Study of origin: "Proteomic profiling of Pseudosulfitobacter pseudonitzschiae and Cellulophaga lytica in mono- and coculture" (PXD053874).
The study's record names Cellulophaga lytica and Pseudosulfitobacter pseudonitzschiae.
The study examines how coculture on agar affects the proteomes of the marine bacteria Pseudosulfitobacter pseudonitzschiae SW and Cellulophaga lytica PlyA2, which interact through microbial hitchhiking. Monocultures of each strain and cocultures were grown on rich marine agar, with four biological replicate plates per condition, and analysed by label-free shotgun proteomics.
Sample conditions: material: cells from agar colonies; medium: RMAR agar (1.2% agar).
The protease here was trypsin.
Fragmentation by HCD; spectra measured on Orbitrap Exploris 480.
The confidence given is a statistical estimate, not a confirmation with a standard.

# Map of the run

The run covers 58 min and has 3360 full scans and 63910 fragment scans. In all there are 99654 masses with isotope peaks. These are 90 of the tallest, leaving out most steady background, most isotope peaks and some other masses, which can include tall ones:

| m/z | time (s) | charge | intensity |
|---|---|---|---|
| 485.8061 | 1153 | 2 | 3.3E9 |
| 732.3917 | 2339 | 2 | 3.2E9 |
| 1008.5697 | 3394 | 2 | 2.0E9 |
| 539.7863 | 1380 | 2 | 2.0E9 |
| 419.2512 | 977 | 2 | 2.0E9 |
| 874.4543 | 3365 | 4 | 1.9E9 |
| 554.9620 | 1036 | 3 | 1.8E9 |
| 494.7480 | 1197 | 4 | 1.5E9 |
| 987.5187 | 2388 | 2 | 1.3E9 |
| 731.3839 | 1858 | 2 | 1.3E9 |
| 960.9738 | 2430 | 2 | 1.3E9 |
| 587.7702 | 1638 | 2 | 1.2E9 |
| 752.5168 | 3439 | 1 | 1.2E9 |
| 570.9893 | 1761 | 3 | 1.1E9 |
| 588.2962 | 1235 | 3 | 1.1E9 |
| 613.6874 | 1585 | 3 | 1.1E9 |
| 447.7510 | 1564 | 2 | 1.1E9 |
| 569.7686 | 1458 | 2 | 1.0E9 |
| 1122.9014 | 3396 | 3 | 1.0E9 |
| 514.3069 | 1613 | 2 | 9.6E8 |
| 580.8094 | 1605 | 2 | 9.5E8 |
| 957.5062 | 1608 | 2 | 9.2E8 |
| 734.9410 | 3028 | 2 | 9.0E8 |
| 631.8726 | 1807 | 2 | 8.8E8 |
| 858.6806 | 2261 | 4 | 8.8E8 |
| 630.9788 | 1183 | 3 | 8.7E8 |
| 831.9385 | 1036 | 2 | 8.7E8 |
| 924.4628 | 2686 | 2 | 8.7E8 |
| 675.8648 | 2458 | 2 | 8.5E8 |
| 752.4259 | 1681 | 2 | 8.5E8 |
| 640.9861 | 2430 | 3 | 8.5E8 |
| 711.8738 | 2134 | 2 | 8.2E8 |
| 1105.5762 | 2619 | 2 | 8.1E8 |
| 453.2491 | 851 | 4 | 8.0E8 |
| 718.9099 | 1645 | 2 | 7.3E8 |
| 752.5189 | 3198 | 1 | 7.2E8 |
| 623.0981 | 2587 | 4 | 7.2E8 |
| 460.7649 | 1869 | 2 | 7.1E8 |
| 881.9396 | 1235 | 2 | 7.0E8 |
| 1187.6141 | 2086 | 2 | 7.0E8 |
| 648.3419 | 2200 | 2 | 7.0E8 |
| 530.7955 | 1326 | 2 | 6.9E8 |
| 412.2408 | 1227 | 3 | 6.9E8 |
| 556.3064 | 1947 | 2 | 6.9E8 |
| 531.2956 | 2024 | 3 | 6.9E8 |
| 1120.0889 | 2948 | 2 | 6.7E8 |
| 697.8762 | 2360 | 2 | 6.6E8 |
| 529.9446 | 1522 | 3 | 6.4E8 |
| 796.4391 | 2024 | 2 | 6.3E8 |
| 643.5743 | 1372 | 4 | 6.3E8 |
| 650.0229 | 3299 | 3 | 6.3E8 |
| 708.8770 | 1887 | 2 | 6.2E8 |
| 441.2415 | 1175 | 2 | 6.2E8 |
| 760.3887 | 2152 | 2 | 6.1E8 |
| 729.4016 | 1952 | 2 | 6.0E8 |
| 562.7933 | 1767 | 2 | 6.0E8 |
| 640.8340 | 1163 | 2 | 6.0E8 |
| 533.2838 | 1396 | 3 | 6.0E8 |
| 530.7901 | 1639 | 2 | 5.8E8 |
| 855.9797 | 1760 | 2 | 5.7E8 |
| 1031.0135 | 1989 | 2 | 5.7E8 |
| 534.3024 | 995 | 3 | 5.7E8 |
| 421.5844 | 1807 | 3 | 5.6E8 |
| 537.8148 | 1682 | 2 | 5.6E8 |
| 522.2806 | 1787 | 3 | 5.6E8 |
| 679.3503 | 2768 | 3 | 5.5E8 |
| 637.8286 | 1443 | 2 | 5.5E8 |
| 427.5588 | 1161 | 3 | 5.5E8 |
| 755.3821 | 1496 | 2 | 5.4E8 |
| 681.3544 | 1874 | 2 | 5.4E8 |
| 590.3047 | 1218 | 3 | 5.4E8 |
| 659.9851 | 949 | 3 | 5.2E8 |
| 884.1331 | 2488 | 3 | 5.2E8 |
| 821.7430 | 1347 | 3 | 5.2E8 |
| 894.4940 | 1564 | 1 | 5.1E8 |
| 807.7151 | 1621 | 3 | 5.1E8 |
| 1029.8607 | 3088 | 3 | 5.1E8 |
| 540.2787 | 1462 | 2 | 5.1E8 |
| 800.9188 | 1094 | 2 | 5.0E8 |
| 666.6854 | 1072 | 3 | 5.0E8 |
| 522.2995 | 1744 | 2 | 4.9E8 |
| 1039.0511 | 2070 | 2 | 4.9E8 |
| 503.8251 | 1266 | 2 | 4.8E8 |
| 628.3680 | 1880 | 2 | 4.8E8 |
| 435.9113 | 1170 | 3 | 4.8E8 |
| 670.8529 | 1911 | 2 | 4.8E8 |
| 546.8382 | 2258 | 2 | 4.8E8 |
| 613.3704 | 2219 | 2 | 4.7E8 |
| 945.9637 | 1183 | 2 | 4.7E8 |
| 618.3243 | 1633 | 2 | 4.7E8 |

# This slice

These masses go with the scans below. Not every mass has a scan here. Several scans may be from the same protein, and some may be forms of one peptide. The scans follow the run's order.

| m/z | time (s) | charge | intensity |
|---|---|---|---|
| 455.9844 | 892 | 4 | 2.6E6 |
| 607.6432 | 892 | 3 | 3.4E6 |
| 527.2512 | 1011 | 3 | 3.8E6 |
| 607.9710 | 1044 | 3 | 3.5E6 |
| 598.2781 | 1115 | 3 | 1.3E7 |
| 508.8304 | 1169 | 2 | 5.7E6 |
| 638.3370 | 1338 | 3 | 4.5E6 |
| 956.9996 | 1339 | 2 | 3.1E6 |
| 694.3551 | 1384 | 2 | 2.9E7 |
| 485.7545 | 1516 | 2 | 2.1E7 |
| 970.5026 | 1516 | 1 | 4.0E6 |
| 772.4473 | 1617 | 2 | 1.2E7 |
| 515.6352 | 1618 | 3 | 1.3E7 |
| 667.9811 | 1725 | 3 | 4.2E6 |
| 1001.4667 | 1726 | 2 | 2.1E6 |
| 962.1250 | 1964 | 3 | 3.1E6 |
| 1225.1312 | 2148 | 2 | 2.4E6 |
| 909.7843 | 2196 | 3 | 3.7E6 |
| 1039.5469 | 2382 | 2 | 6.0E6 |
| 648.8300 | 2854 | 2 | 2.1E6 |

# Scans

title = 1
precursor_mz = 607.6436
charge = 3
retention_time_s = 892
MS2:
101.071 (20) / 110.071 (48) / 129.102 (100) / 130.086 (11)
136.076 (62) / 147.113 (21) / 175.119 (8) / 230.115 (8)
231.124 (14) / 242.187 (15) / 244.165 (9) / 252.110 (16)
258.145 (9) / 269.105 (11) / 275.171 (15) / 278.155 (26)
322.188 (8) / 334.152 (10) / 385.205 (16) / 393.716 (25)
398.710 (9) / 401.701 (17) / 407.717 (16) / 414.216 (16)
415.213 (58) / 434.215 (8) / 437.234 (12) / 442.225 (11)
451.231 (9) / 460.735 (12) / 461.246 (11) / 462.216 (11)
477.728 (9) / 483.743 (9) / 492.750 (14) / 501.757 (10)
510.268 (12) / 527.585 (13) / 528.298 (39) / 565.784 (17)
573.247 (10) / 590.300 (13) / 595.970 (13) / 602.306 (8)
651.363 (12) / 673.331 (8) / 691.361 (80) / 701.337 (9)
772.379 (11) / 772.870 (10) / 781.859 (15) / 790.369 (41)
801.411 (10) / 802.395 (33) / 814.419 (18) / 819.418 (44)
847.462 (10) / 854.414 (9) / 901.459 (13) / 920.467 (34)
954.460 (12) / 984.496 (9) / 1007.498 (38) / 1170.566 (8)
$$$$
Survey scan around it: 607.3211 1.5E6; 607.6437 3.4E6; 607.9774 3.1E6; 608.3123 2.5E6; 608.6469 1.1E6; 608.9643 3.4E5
Assigned peaks:
y1+	147.113
y2+	278.155
y3+	415.213
y4+	528.298
y5+	691.361
y6+	819.418
y7+	920.467
y7++	460.735
y8+	1007.498
y9+	1170.566
y13++	790.369
y14++	854.414
b2+	242.187
b6+	651.363
b7+	814.419
b7++	407.717
b8+	901.459
b8++	451.231
b9++	501.757
b10++	565.784
b13++	772.379
y1-H2O+	129.102
y1-NH3+	130.086
y6-NH3+	802.395
y6-NH3++	401.701
y13-NH3++	781.859
b7-H2O++	398.710
b8-H2O++	442.225
b9-H2O+	984.496
b9-H2O++	492.750
internal TQ	230.115
internal HN	252.110
internal HM	269.105
internal YLH	414.216
imm(Q)	101.071
imm(H)	110.071
imm(Y)	136.076
Candidate: IKHNGTYSTQYLHMK - confident, 99%
Source protein: Peptidase M23 (Celly_1080, F0REV4)

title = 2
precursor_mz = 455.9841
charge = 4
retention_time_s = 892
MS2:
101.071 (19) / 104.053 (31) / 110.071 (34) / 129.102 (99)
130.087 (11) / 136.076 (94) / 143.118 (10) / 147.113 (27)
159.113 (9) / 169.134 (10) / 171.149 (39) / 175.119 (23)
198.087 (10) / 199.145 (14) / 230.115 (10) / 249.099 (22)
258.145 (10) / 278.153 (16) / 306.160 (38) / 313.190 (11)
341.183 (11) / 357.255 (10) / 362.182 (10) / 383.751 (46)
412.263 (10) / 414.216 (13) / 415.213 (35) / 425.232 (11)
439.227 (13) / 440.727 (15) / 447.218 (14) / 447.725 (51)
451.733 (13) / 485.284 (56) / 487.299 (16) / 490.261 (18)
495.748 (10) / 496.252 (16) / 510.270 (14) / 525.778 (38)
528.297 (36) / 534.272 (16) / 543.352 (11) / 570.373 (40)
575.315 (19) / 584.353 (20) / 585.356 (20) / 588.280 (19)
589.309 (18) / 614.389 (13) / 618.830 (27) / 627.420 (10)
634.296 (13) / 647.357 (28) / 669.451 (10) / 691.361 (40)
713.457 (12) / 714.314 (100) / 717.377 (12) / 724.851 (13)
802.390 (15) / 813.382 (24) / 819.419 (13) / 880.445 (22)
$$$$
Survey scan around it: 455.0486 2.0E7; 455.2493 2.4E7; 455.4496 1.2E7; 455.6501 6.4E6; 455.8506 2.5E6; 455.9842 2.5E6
Same neutral mass as scan 1, at another charge and at about the same time. The peaks in common include scan 1's y1+, y2+, y3+, y4+, y5+ and y6+.
Assigned peaks:
y1+	147.113
y2+	278.153
y3+	415.213
y4+	528.297
y5+	691.361
y6+	819.419
y1-H2O+	129.102
y1-NH3+	130.087
y6-NH3+	802.390
internal YLH	414.216
imm(Q)	101.071
imm(M)	104.053
imm(H)	110.071
imm(Y)	136.076
Candidate: IKHNGTYSTQYLHMK - fairly confident, 90%
Source protein: Peptidase M23 (Celly_1080, F0REV4)

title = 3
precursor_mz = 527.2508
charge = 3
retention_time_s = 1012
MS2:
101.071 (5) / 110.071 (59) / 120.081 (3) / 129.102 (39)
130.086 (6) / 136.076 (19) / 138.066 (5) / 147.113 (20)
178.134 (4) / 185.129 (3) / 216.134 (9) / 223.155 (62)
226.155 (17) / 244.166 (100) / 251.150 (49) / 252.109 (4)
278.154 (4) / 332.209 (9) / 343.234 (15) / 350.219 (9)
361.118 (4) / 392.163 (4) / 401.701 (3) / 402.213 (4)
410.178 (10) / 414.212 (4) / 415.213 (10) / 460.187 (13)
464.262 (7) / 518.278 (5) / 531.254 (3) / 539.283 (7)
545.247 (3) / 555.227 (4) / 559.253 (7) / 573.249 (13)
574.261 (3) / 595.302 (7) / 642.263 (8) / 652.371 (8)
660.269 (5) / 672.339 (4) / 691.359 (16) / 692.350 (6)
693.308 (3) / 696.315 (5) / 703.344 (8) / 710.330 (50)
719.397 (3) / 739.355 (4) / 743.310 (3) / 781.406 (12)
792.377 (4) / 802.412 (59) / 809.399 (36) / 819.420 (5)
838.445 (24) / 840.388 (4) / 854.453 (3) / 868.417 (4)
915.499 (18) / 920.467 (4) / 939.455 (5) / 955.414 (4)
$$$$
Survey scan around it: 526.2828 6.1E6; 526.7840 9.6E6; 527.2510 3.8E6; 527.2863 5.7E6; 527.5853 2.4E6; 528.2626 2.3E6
Against scan 2, the neutral mass is about 241.18 Da lighter. Recurring here: that scan's y1+, y2+, y3+, y5+ and y6+.
Assigned peaks:
y1+	147.113
y2+	278.154
y3+	415.213
y5+	691.359
y6+	819.420
y7+	920.467
b2+	252.109
b4+	410.178
b5+	573.249
b6+	660.269
y1-H2O+	129.102
y1-NH3+	130.086
y6-NH3++	401.701
b5-H2O+	555.227
b6-H2O+	642.263
b7-H2O+	743.310
b10-H2O++	574.261
a5+	545.247
internal YLH	414.212
imm(Q)	101.071
imm(H)	110.071
imm(Y)	136.076
Candidate: HNGTYSTQYLHMK - confident, 99%
Source protein: Peptidase M23 (Celly_1080, F0REV4)

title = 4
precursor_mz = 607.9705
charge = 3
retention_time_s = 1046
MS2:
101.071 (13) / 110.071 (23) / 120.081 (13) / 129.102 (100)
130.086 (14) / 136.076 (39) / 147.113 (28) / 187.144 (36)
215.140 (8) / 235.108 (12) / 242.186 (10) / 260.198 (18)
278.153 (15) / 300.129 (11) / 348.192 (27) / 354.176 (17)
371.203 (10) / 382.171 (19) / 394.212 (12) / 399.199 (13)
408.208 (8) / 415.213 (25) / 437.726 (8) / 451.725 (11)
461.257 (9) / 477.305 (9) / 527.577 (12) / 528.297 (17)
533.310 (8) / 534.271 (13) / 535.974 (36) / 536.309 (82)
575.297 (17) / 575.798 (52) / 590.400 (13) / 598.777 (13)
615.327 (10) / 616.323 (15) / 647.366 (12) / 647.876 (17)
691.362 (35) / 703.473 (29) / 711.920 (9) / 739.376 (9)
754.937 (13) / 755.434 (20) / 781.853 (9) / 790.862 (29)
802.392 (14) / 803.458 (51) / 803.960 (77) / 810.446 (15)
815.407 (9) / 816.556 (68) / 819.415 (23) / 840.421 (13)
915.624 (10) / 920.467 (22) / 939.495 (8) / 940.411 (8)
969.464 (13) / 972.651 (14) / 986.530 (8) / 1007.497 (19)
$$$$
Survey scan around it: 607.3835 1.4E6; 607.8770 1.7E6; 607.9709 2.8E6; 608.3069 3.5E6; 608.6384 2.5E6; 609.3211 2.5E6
Against scan 1, this peptide measures about 0.98 Da heavier. The peaks in common include scan 1's y1+, y2+, y3+, y4+, y5+, y6+, y7+ and y8+. Moved by the same mass, divided by the ion's charge: scan 1's b7+ to 815.407, b7++ to 408.208, b8++ to 451.725, y13++ to 790.862.
Assigned peaks:
y1+	147.113
y2+	278.153
y3+	415.213
y4+	528.297
y5+	691.362
y6+	819.415
y7+	920.467
y8+	1007.497
y13++	790.862
y13+++	527.577
b2+	242.186
b7+	815.407
b7++	408.208
b8++	451.725
y1-H2O+	129.102
y1-NH3+	130.086
y6-NH3+	802.392
y13-H2O++	781.853
b5-NH3+	534.271
b7-H2O++	399.199
imm(Q)	101.071
imm(H)	110.071
imm(Y)	136.076
Candidate: IKHN(deam)GTYSTQYLHMK - fairly confident, 90%
Source protein: Peptidase M23 (Celly_1080, F0REV4)

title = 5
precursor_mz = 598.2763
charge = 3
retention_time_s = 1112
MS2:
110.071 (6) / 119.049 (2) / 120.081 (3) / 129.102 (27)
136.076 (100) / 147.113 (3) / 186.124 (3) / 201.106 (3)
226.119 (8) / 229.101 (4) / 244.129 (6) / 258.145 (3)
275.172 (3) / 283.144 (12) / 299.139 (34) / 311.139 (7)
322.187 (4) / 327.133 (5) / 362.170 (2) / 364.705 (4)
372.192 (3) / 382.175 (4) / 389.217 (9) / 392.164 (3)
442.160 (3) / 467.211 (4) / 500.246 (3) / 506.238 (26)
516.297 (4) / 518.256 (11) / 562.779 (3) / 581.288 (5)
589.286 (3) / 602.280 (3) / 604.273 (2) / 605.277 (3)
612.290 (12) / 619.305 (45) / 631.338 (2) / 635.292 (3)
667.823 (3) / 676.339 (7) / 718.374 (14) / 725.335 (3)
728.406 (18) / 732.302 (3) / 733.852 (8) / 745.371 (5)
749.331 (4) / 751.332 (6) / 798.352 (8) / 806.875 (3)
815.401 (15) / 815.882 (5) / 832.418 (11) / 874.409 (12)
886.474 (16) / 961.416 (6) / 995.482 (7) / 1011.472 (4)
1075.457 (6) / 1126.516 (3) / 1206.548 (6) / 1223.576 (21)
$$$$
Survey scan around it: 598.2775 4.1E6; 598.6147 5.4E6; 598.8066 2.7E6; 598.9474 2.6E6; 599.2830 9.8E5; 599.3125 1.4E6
Assigned peaks: no ion series assigned
Candidate: unassigned

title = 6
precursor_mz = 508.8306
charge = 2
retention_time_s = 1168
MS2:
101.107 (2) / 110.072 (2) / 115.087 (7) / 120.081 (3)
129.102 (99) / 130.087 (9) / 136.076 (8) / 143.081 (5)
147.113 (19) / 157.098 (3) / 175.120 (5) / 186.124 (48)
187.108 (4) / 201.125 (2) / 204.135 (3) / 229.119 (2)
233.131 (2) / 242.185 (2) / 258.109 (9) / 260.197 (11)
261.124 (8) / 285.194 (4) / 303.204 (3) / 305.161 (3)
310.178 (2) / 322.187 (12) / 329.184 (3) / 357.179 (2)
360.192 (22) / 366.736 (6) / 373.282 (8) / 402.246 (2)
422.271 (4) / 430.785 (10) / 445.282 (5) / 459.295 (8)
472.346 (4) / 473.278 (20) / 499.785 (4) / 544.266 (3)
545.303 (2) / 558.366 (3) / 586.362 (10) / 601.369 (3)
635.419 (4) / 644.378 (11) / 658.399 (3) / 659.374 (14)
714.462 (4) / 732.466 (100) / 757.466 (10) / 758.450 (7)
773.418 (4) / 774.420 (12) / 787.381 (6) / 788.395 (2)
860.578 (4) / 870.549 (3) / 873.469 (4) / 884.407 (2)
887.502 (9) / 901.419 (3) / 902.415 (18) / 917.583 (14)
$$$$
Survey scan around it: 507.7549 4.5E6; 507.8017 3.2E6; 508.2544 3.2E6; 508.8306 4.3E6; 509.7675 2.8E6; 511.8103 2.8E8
Assigned peaks:
y1+	147.113
y2+	260.197
y3+	373.282
y4+	472.346
y5+	635.419
y6+	732.466
y6++	366.736
y7++	430.785
y8+	917.583
y8++	459.295
b2+	157.098
b3+	285.194
b5+	545.303
b6+	644.378
b7+	757.466
b8+	870.549
y1-NH3+	130.087
y2-H2O+	242.185
y7-NH3++	422.271
a2+	129.102
internal GK	186.124
internal PY-CO	233.131
internal PY	261.124
internal PYV	360.192
internal PYVI	473.278
internal PYVIL	586.362
imm(K)	101.107
imm(Y)	136.076
Candidate: VGKPYVILK - confident, 99%
Source protein: Peptidase M23 (Celly_1080, F0REV4)

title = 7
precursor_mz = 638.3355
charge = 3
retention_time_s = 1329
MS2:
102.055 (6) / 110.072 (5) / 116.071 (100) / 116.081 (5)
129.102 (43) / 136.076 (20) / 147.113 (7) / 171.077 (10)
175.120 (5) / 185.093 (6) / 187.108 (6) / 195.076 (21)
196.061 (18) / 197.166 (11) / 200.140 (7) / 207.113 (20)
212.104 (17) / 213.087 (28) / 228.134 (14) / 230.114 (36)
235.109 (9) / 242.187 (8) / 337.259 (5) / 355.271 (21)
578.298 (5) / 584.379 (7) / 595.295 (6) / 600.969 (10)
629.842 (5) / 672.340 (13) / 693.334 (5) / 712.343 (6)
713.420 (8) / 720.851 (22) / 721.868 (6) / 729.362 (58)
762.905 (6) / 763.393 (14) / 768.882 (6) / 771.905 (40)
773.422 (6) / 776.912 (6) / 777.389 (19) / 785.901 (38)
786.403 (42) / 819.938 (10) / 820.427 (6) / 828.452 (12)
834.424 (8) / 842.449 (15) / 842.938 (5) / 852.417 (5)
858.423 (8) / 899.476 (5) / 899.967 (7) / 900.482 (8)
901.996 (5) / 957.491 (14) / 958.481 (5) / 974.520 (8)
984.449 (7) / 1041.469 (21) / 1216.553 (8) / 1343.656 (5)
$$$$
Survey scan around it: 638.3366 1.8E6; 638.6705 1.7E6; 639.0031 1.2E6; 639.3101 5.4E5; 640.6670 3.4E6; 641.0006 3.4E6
Assigned peaks:
y1+	116.071
y2+	230.114
b2+	242.187
b3+	355.271
b5+	584.379
b6+	713.420
b8+	957.491
b11++	672.340
b12++	729.362
b13++	785.901
y2-H2O+	212.104
y2-NH3+	213.087
b3-H2O+	337.259
b12-NH3++	720.851
b13-NH3++	777.389
internal NI-CO	200.140
internal NI	228.134
imm(E)	102.055
b13++ iso1	786.403
Candidate: KIITQEEDKEENIINP - confident, 99%
Source protein: Peptidase M23 (Celly_1080, F0REV4)

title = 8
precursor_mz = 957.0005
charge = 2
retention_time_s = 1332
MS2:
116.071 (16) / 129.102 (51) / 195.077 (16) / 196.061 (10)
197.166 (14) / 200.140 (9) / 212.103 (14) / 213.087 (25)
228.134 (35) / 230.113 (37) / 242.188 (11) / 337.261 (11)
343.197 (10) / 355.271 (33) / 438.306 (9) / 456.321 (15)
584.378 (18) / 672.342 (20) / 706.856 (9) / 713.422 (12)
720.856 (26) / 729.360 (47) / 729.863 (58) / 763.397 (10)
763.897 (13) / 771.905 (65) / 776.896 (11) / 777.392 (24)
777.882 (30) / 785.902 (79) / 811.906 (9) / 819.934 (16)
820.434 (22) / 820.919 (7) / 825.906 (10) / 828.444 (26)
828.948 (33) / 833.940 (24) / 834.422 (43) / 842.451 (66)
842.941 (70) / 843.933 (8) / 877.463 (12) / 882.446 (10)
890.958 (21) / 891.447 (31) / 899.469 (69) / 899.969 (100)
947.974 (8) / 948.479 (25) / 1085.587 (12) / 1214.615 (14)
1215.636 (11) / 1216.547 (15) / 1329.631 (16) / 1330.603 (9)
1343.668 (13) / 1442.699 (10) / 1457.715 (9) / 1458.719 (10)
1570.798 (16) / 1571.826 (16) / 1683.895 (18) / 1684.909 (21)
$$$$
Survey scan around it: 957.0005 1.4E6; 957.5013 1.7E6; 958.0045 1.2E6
The same neutral mass as scan 7, at another charge and at about the same time. The peaks in common include that scan's b3+, b5+, b6+, b11++, b12++, b13++, y1+ and y2+.
Assigned peaks:
y1+	116.071
y2+	230.113
y3+	343.197
y11+	1329.631
b2+	242.188
b3+	355.271
b4+	456.321
b5+	584.378
b6+	713.422
b7+	842.451
b9+	1085.587
b10+	1214.615
b11+	1343.668
b11++	672.342
b12+	1457.715
b12++	729.360
b13+	1570.798
b13++	785.902
b14+	1683.895
b15++	899.469
y2-H2O+	212.103
y2-NH3+	213.087
b3-H2O+	337.261
b4-H2O+	438.306
b12-NH3++	720.856
b13-H2O++	776.896
b13-NH3++	777.392
b14-NH3++	833.940
b15-NH3++	890.958
prec-NH3++	948.479
internal NI-CO	200.140
internal NI	228.134
b12++ iso1	729.863
b15++ iso1	899.969
b12+ iso1	1458.719
b14+ iso1	1684.909
Candidate: KIITQEEDKEENIINP - confident, 99%
Source protein: Peptidase M23 (Celly_1080, F0REV4)

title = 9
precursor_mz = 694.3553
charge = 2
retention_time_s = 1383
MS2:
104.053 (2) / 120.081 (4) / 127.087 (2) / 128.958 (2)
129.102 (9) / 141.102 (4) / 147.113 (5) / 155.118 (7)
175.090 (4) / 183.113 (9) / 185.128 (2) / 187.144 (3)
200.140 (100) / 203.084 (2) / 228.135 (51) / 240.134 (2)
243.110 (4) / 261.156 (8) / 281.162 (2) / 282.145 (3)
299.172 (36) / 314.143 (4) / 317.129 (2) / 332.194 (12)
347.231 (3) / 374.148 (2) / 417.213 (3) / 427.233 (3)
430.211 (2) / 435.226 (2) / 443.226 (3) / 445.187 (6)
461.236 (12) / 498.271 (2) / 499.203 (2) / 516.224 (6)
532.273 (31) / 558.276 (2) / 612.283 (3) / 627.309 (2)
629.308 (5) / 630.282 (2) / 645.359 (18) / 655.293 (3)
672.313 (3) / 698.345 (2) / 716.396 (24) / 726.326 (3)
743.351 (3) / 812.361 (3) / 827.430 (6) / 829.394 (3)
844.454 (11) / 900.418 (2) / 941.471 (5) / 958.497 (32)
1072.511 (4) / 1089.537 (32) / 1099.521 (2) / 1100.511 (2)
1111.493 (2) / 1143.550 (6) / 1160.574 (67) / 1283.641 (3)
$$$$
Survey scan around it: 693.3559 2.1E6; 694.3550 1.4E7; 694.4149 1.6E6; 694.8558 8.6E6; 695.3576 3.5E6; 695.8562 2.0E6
Assigned peaks:
y1+	147.113
y2+	261.156
y3+	332.194
y4+	461.236
y5+	532.273
y6+	645.359
y7+	716.396
y8+	844.454
y9+	958.497
y10+	1089.537
y11+	1160.574
b2+	228.135
b3+	299.172
b4+	430.211
b6+	672.313
b7+	743.351
y1-H2O+	129.102
y4-H2O+	443.226
y8-NH3+	827.430
y9-NH3+	941.471
y10-NH3+	1072.511
y11-NH3+	1143.550
b3-H2O+	281.162
b3-NH3+	282.145
b6-NH3+	655.293
b7-NH3+	726.326
a2+	200.140
internal AM-CO	175.090
internal IA	185.128
internal AM	203.084
internal NQ	243.110
internal AMN	317.129
internal MNQ	374.148
internal NQAI	427.233
internal AMNQ	445.187
imm(M)	104.053
Candidate: NIAMNQAIAEANK - confident, 99%
Source protein: DUF2314 domain-containing protein (Celly_1107, F0RFI8)

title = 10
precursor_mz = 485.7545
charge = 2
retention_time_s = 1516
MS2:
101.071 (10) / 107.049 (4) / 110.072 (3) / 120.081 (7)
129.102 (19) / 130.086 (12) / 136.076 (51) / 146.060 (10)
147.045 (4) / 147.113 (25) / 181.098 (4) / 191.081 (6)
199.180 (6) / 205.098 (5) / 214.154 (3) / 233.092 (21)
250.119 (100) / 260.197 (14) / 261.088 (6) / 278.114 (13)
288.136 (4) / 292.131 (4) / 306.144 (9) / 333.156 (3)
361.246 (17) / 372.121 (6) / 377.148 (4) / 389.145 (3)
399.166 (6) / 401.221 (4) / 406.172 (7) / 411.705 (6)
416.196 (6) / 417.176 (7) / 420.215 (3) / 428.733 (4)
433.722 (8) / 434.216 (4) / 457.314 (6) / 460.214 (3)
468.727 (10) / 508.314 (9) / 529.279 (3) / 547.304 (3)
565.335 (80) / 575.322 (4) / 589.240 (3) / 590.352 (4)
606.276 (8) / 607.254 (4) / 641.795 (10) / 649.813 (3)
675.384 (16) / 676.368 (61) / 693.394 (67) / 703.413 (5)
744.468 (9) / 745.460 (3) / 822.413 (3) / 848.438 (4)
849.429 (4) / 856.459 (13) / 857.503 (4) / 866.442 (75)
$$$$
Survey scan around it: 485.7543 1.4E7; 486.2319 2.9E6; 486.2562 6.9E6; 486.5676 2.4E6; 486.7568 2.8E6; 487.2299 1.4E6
Assigned peaks:
y1+	147.113
y2+	260.197
y3+	361.246
y4+	508.314
y5+	565.335
y6+	693.394
y7+	856.459
y7++	428.733
b2+	278.114
b3+	406.172
y1-H2O+	129.102
y1-NH3+	130.086
y6-H2O+	675.384
y6-NH3+	676.368
y7-NH3++	420.215
b2-NH3+	261.088
b3-NH3+	389.145
a2+	250.119
internal GF	205.098
internal GFT-H2O	288.136
internal YQ	292.131
internal GFT	306.144
internal QGF	333.156
imm(Q)	101.071
imm(F)	120.081
imm(Y)	136.076
Candidate: NYQGFTLK - confident, 99%
Source protein: DUF2314 domain-containing protein (Celly_1107, F0RFI8)

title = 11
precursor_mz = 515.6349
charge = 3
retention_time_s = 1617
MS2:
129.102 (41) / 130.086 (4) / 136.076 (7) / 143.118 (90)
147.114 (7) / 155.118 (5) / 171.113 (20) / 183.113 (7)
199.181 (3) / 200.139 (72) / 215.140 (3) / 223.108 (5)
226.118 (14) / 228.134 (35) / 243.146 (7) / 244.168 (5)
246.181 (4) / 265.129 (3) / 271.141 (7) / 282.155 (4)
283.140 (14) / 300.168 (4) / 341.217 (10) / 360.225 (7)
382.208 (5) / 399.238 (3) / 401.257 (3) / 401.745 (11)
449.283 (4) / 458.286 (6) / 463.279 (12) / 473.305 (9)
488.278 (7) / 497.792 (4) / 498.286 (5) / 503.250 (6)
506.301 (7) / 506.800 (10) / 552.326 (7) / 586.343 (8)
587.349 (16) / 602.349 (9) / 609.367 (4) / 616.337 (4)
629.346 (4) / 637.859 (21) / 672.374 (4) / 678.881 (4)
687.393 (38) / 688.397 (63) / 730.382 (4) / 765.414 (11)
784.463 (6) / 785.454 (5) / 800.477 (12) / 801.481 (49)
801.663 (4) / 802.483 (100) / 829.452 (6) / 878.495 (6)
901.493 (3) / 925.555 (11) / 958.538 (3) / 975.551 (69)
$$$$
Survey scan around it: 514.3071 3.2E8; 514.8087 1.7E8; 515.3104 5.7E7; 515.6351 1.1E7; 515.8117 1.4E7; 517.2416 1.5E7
Assigned peaks:
y1+	147.114
y2+	246.181
y3+	360.225
y4+	473.305
y5+	602.349
y6+	765.414
y7+	878.495
y8+	975.551
y8++	488.278
y9++	552.326
y11++	637.859
y12++	687.393
b2+	171.113
y1-H2O+	129.102
y1-NH3+	130.086
y11-NH3++	629.346
y12-NH3++	678.881
a2+	143.118
internal VGN	271.141
internal GNK	300.168
internal VGNK	399.238
internal PLYE	503.250
internal PLYEI	616.337
imm(Y)	136.076
Candidate: GIVGNKPLYEINVK isolated at M+1 - confident, 99%
Source protein: DUF2314 domain-containing protein (Celly_1107, F0RFI8)

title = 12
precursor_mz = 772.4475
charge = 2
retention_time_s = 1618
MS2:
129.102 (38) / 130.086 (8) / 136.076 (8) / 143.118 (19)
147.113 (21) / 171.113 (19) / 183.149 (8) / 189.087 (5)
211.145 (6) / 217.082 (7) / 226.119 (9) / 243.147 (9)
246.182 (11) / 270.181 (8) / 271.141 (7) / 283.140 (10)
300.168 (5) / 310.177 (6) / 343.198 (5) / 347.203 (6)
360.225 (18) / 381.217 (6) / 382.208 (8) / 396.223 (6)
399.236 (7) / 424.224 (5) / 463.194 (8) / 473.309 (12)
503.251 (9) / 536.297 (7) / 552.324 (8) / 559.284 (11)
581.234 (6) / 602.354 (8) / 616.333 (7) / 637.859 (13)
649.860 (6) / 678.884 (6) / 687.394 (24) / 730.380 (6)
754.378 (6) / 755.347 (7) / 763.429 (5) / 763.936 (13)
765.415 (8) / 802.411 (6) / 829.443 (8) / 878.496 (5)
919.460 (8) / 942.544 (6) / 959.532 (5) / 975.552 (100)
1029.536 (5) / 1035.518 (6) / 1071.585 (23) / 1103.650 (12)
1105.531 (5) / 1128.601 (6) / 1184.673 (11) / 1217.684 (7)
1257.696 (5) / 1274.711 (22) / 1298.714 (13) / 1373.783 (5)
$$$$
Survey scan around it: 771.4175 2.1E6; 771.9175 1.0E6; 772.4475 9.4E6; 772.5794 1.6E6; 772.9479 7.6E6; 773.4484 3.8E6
Assigned peaks:
y1+	147.113
y2+	246.182
y3+	360.225
y4+	473.309
y5+	602.354
y6+	765.415
y7+	878.496
y8+	975.552
y9+	1103.650
y9++	552.324
y10+	1217.684
y11+	1274.711
y11++	637.859
y12+	1373.783
y12++	687.394
b2+	171.113
b3+	270.181
b9+	942.544
b10+	1071.585
b10++	536.297
b11+	1184.673
b12+	1298.714
b12++	649.860
y1-H2O+	129.102
y1-NH3+	130.086
y3-NH3+	343.198
y11-NH3+	1257.696
y12-NH3++	678.884
b5-NH3+	424.224
a2+	143.118
prec-NH3++	763.936
internal PL-CO	183.149
internal PL	211.145
internal NK	243.147
internal VGN	271.141
internal GNK	300.168
internal VGNK	399.236
internal PLYE	503.251
internal PLYEI	616.333
internal PLYEIN	730.380
imm(Y)	136.076
Candidate: GIVGNKPLYEINVK - confident, 99%
Source protein: DUF2314 domain-containing protein (Celly_1107, F0RFI8)

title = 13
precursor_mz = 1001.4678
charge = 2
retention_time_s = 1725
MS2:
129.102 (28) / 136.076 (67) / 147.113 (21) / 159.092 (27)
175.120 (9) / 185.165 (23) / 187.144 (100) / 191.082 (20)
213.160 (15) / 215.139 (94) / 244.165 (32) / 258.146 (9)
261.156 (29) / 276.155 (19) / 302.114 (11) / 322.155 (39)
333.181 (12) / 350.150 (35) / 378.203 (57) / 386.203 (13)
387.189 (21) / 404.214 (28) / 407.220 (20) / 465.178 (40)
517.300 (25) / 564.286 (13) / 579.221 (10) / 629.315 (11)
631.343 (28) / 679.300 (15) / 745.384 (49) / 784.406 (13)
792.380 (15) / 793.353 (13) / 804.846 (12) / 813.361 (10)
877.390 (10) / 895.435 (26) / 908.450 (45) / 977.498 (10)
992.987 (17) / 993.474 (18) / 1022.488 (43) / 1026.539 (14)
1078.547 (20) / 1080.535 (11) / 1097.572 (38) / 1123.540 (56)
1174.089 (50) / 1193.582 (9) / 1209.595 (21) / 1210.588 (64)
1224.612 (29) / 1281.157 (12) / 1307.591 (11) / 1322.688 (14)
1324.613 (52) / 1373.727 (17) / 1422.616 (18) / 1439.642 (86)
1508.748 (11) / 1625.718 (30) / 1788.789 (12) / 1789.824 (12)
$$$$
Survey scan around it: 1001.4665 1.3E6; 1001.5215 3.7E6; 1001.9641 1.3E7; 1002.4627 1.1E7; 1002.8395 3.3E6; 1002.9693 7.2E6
Assigned peaks:
y1+	147.113
y2+	244.165
y8+	977.498
y9+	1078.547
y10+	1209.595
y11+	1322.688
y13+	1508.748
y1-H2O+	129.102
imm(Y)	136.076
Candidate: SGDSFGELMTNNKVDYPK - fairly confident, 90%
Source protein: Peptidase M23 (Celly_1080, F0REV4)

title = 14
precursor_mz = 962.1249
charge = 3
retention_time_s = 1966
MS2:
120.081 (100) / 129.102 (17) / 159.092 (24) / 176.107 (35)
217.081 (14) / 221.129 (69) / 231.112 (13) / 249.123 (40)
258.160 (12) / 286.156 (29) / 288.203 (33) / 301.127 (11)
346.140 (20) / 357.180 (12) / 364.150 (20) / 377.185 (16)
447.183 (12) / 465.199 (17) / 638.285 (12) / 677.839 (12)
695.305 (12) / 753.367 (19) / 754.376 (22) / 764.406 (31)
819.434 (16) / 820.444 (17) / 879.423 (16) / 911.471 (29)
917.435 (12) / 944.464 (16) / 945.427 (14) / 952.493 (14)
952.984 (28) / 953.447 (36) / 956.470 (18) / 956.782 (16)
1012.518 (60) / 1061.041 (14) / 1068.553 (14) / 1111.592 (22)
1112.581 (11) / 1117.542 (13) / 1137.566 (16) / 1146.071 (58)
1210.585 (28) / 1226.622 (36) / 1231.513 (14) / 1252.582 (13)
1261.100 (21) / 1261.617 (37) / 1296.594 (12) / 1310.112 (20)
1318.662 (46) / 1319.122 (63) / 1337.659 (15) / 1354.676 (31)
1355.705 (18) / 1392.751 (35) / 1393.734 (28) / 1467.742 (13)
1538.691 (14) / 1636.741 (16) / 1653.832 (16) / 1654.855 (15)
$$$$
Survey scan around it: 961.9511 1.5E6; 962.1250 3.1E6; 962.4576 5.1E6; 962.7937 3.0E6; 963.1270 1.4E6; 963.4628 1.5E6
Assigned peaks:
y6+	764.406
y7+	911.471
y8+	1012.518
y9+	1111.592
y10+	1226.622
y11+	1354.676
y11++	677.839
y12+	1467.742
y13+	1653.832
y15++	952.493
y18++	1117.542
y19++	1146.071
y20++	1210.585
y21++	1261.100
b2+	249.123
b3+	364.150
b4+	465.199
b11+	1231.513
y1-H2O+	129.102
y11-NH3+	1337.659
y19-NH3++	1137.566
y21-NH3++	1252.582
y22-NH3++	1310.112
b2-H2O+	231.112
b3-H2O+	346.140
b4-H2O+	447.183
a2+	221.129
internal TD	217.081
imm(F)	120.081
imm(W)	159.092
Candidate: FTDTEGNSEHIWIQDVTFNNNKFK - confident, 99%
Source protein: DUF2314 domain-containing protein (Celly_1107, F0RFI8)

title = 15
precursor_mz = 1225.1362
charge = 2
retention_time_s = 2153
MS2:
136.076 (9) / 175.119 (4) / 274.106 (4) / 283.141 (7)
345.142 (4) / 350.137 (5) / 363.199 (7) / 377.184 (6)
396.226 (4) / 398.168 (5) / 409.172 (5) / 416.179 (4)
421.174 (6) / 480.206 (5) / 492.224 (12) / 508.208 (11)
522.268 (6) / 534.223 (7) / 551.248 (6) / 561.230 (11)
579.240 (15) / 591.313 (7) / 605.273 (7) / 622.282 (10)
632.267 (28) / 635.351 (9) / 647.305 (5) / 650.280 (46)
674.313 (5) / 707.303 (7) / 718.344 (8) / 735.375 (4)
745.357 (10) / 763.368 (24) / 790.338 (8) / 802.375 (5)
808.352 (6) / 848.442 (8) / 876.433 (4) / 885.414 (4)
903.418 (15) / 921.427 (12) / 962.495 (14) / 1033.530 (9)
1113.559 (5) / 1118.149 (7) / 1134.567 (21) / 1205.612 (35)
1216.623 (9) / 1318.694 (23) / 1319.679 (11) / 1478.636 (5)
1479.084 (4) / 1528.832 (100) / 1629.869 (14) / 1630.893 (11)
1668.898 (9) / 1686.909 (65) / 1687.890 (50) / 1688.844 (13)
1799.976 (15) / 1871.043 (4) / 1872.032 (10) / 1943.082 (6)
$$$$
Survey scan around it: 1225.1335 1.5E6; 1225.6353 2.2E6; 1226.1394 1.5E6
Assigned peaks:
y1+	175.119
y3+	363.199
y5+	591.313
y8+	848.442
y9+	962.495
y10+	1033.530
y11+	1134.567
y12+	1205.612
y13+	1318.694
y15+	1528.832
y16+	1629.869
y17+	1686.909
y18+	1799.976
y19+	1871.043
b3+	274.106
b5+	508.208
b6+	579.240
b7+	650.280
b8+	763.368
b10+	921.427
y17-H2O+	1668.898
b6-H2O+	561.230
b7-H2O+	632.267
b8-H2O+	745.357
b9-H2O+	802.375
b10-H2O+	903.418
b12-H2O+	1113.559
a5+	480.206
a6+	551.248
a7+	622.282
prec-NH3++	1216.623
internal DYA	350.137
internal YAAA	377.184
internal DYAA	421.174
imm(Y)	136.076
Candidate: GTDYAAAIGTPIIATANGTVVESTR - confident, 98%
Source protein: Peptidase M23 (Celly_1080, F0REV4)

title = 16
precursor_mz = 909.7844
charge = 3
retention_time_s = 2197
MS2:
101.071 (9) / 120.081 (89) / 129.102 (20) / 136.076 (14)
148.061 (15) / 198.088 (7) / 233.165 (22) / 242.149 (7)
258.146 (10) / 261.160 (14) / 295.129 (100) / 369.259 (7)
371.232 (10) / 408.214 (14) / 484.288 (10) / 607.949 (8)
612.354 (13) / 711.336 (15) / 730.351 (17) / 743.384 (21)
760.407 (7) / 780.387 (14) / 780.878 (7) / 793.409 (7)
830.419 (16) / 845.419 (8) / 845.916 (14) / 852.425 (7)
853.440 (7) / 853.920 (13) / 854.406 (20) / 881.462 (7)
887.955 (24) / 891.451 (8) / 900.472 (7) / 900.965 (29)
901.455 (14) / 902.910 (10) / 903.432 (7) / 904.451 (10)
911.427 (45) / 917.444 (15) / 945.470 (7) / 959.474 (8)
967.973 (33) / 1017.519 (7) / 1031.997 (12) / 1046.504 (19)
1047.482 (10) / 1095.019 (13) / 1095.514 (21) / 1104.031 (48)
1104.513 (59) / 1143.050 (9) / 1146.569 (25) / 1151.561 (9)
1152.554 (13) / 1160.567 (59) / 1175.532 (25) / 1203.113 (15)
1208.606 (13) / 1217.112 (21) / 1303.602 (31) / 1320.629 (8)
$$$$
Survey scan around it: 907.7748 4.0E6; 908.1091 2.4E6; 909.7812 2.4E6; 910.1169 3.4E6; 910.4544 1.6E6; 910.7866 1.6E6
Assigned peaks:
y1+	148.061
y2+	295.129
y3+	408.214
y7+	793.409
b3+	369.259
b4+	484.288
b5+	612.354
b6+	743.384
b7+	830.419
b8+	917.444
b9+	1046.504
b10+	1175.532
b11+	1303.602
b13++	780.387
b14++	853.920
b15++	911.427
b16++	967.973
b17++	1031.997
b19++	1104.031
b20++	1160.567
b21++	1217.112
y10-NH3+	1151.561
b15-NH3++	902.910
b19-H2O++	1095.019
b19-NH3++	1095.514
b21-NH3++	1208.606
internal LF-CO	233.165
internal IQ	242.149
internal SGL	258.146
internal LF	261.160
internal SGLL	371.232
imm(Q)	101.071
imm(F)	120.081
Candidate: VLRDQMSSEEQKQFDIQSGLLFE - confident, 99%
Source protein: DUF2314 domain-containing protein (Celly_1107, F0RFI8)

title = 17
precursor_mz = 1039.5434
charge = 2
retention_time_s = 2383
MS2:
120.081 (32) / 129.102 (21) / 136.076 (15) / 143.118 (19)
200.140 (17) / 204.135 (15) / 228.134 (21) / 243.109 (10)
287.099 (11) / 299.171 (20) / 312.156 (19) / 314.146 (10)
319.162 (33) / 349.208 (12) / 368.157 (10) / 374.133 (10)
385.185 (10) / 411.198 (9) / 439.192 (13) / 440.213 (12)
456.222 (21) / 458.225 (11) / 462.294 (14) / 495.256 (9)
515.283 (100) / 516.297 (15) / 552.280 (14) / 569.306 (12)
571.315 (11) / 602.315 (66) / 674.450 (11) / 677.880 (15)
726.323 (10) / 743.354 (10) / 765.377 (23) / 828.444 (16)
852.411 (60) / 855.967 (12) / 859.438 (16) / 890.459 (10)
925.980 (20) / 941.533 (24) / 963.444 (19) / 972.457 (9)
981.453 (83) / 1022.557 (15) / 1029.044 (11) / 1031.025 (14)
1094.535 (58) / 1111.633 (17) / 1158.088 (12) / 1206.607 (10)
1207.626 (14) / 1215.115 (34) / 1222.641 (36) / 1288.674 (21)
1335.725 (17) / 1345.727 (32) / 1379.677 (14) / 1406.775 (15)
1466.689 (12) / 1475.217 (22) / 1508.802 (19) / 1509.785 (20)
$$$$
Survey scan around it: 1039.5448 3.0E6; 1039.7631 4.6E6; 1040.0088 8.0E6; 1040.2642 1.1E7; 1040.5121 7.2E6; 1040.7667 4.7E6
Relative to scan 9, this peptide measures about 690.38 Da heavier. Shared peaks include scan 9's b2+, b3+ and b7+. Shifted by that mass: scan 9's y3+ to 1022.557 (y9+ here), y5+ to 1222.641 (y11+ here), y6+ to 1335.725 (y12+ here), y7+ to 1406.775 (y13+ here).
Assigned peaks:
y4+	495.256
y9+	1022.557
y11+	1222.641
y12+	1335.725
y13+	1406.775
y16++	890.459
y17++	925.980
b2+	228.134
b3+	299.171
b7+	743.354
y1-H2O+	129.102
b7-NH3+	726.323
a2+	200.140
prec-NH3++	1031.025
imm(F)	120.081
Candidate: NIAMNQAIAEANKTLSNFK - fairly confident, 90%
Source protein: DUF2314 domain-containing protein (Celly_1107, F0RFI8)

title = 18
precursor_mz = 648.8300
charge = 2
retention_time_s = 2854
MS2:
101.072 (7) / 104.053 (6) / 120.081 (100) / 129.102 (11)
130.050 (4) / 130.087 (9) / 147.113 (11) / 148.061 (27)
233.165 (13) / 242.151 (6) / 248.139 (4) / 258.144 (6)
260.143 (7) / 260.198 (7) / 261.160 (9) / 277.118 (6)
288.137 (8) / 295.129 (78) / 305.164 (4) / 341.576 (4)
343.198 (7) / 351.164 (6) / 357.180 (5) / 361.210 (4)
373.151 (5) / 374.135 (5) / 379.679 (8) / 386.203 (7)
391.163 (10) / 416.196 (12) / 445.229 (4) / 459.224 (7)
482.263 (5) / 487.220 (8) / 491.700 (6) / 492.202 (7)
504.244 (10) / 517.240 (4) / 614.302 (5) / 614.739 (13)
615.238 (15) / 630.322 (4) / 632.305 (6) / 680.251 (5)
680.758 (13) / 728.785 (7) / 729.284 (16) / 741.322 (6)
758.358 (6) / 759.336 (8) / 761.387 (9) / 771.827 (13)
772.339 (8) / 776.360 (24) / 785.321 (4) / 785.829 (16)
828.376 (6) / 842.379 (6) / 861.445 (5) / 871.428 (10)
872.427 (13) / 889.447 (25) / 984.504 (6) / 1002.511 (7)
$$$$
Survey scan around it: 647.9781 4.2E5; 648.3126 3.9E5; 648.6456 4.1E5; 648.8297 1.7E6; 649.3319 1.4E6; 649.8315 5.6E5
Assigned peaks:
y1+	148.061
y2+	295.129
b3+	391.163
b4+	504.244
b5+	632.305
b7+	776.360
b8+	889.447
y1-H2O+	130.050
y2-H2O+	277.118
b3-H2O+	373.151
b3-NH3+	374.135
b4-NH3+	487.220
b5-H2O+	614.302
b7-NH3+	759.336
b8-H2O+	871.428
b8-NH3+	872.427
b9-H2O+	984.504
a1+	101.072
a2+	248.139
a8+	861.445
internal LF-CO	233.165
internal IQ	242.151
internal SGL	258.144
internal LF	261.160
internal DIQ	357.180
internal IQSG	386.203
imm(F)	120.081
Candidate: QFDIQSGLLFE - confident, 99%
Source protein: DUF2314 domain-containing protein (Celly_1107, F0RFI8)

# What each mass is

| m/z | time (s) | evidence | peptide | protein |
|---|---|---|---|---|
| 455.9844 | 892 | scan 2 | IKHNGTYSTQYLHMK | Peptidase M23 (F0REV4) |
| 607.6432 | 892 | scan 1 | IKHNGTYSTQYLHMK | Peptidase M23 (F0REV4) |
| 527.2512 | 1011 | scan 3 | HNGTYSTQYLHMK | Peptidase M23 (F0REV4) |
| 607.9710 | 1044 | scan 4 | IKHN(deam)GTYSTQYLHMK | Peptidase M23 (F0REV4) |
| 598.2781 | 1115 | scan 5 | unknown | - |
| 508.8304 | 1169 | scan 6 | VGKPYVILK | Peptidase M23 (F0REV4) |
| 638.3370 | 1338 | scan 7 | KIITQEEDKEENIINP | Peptidase M23 (F0REV4) |
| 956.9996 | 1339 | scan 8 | KIITQEEDKEENIINP | Peptidase M23 (F0REV4) |
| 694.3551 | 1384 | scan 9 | NIAMNQAIAEANK | DUF2314 domain-containing protein (F0RFI8) |
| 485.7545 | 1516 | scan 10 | NYQGFTLK | DUF2314 domain-containing protein (F0RFI8) |
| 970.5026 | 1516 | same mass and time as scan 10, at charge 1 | NYQGFTLK | DUF2314 domain-containing protein (F0RFI8) |
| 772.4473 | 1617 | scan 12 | GIVGNKPLYEINVK | DUF2314 domain-containing protein (F0RFI8) |
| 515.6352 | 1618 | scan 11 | GIVGNKPLYEINVK isolated at M+1 | DUF2314 domain-containing protein (F0RFI8) |
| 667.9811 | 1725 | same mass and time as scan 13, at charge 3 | SGDSFGELMTNNKVDYPK | Peptidase M23 (F0REV4) |
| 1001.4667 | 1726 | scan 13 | SGDSFGELMTNNKVDYPK | Peptidase M23 (F0REV4) |
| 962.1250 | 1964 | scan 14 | FTDTEGNSEHIWIQDVTFNNNKFK | DUF2314 domain-containing protein (F0RFI8) |
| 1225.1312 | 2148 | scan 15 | GTDYAAAIGTPIIATANGTVVESTR | Peptidase M23 (F0REV4) |
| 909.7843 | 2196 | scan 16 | VLRDQMSSEEQKQFDIQSGLLFE | DUF2314 domain-containing protein (F0RFI8) |
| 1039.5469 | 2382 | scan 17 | NIAMNQAIAEANKTLSNFK | DUF2314 domain-containing protein (F0RFI8) |
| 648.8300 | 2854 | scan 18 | QFDIQSGLLFE | DUF2314 domain-containing protein (F0RFI8) |

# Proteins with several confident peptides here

- Scans 1, 2, 3, 4, 6, 7, 8, 13 and 15: 6 peptides of Peptidase M23 (Celly_1080, F0REV4). These scans cover residues 59-76, 95-103, 285-309, 319-333 and 414-429 of its 429 residues.
- Scans 9, 10, 11, 12, 14, 16, 17 and 18: 7 peptides of DUF2314 domain-containing protein (Celly_1107, F0RFI8). These scans cover residues 41-59, 68-75, 78-115 and 146-168 of its 168 residues.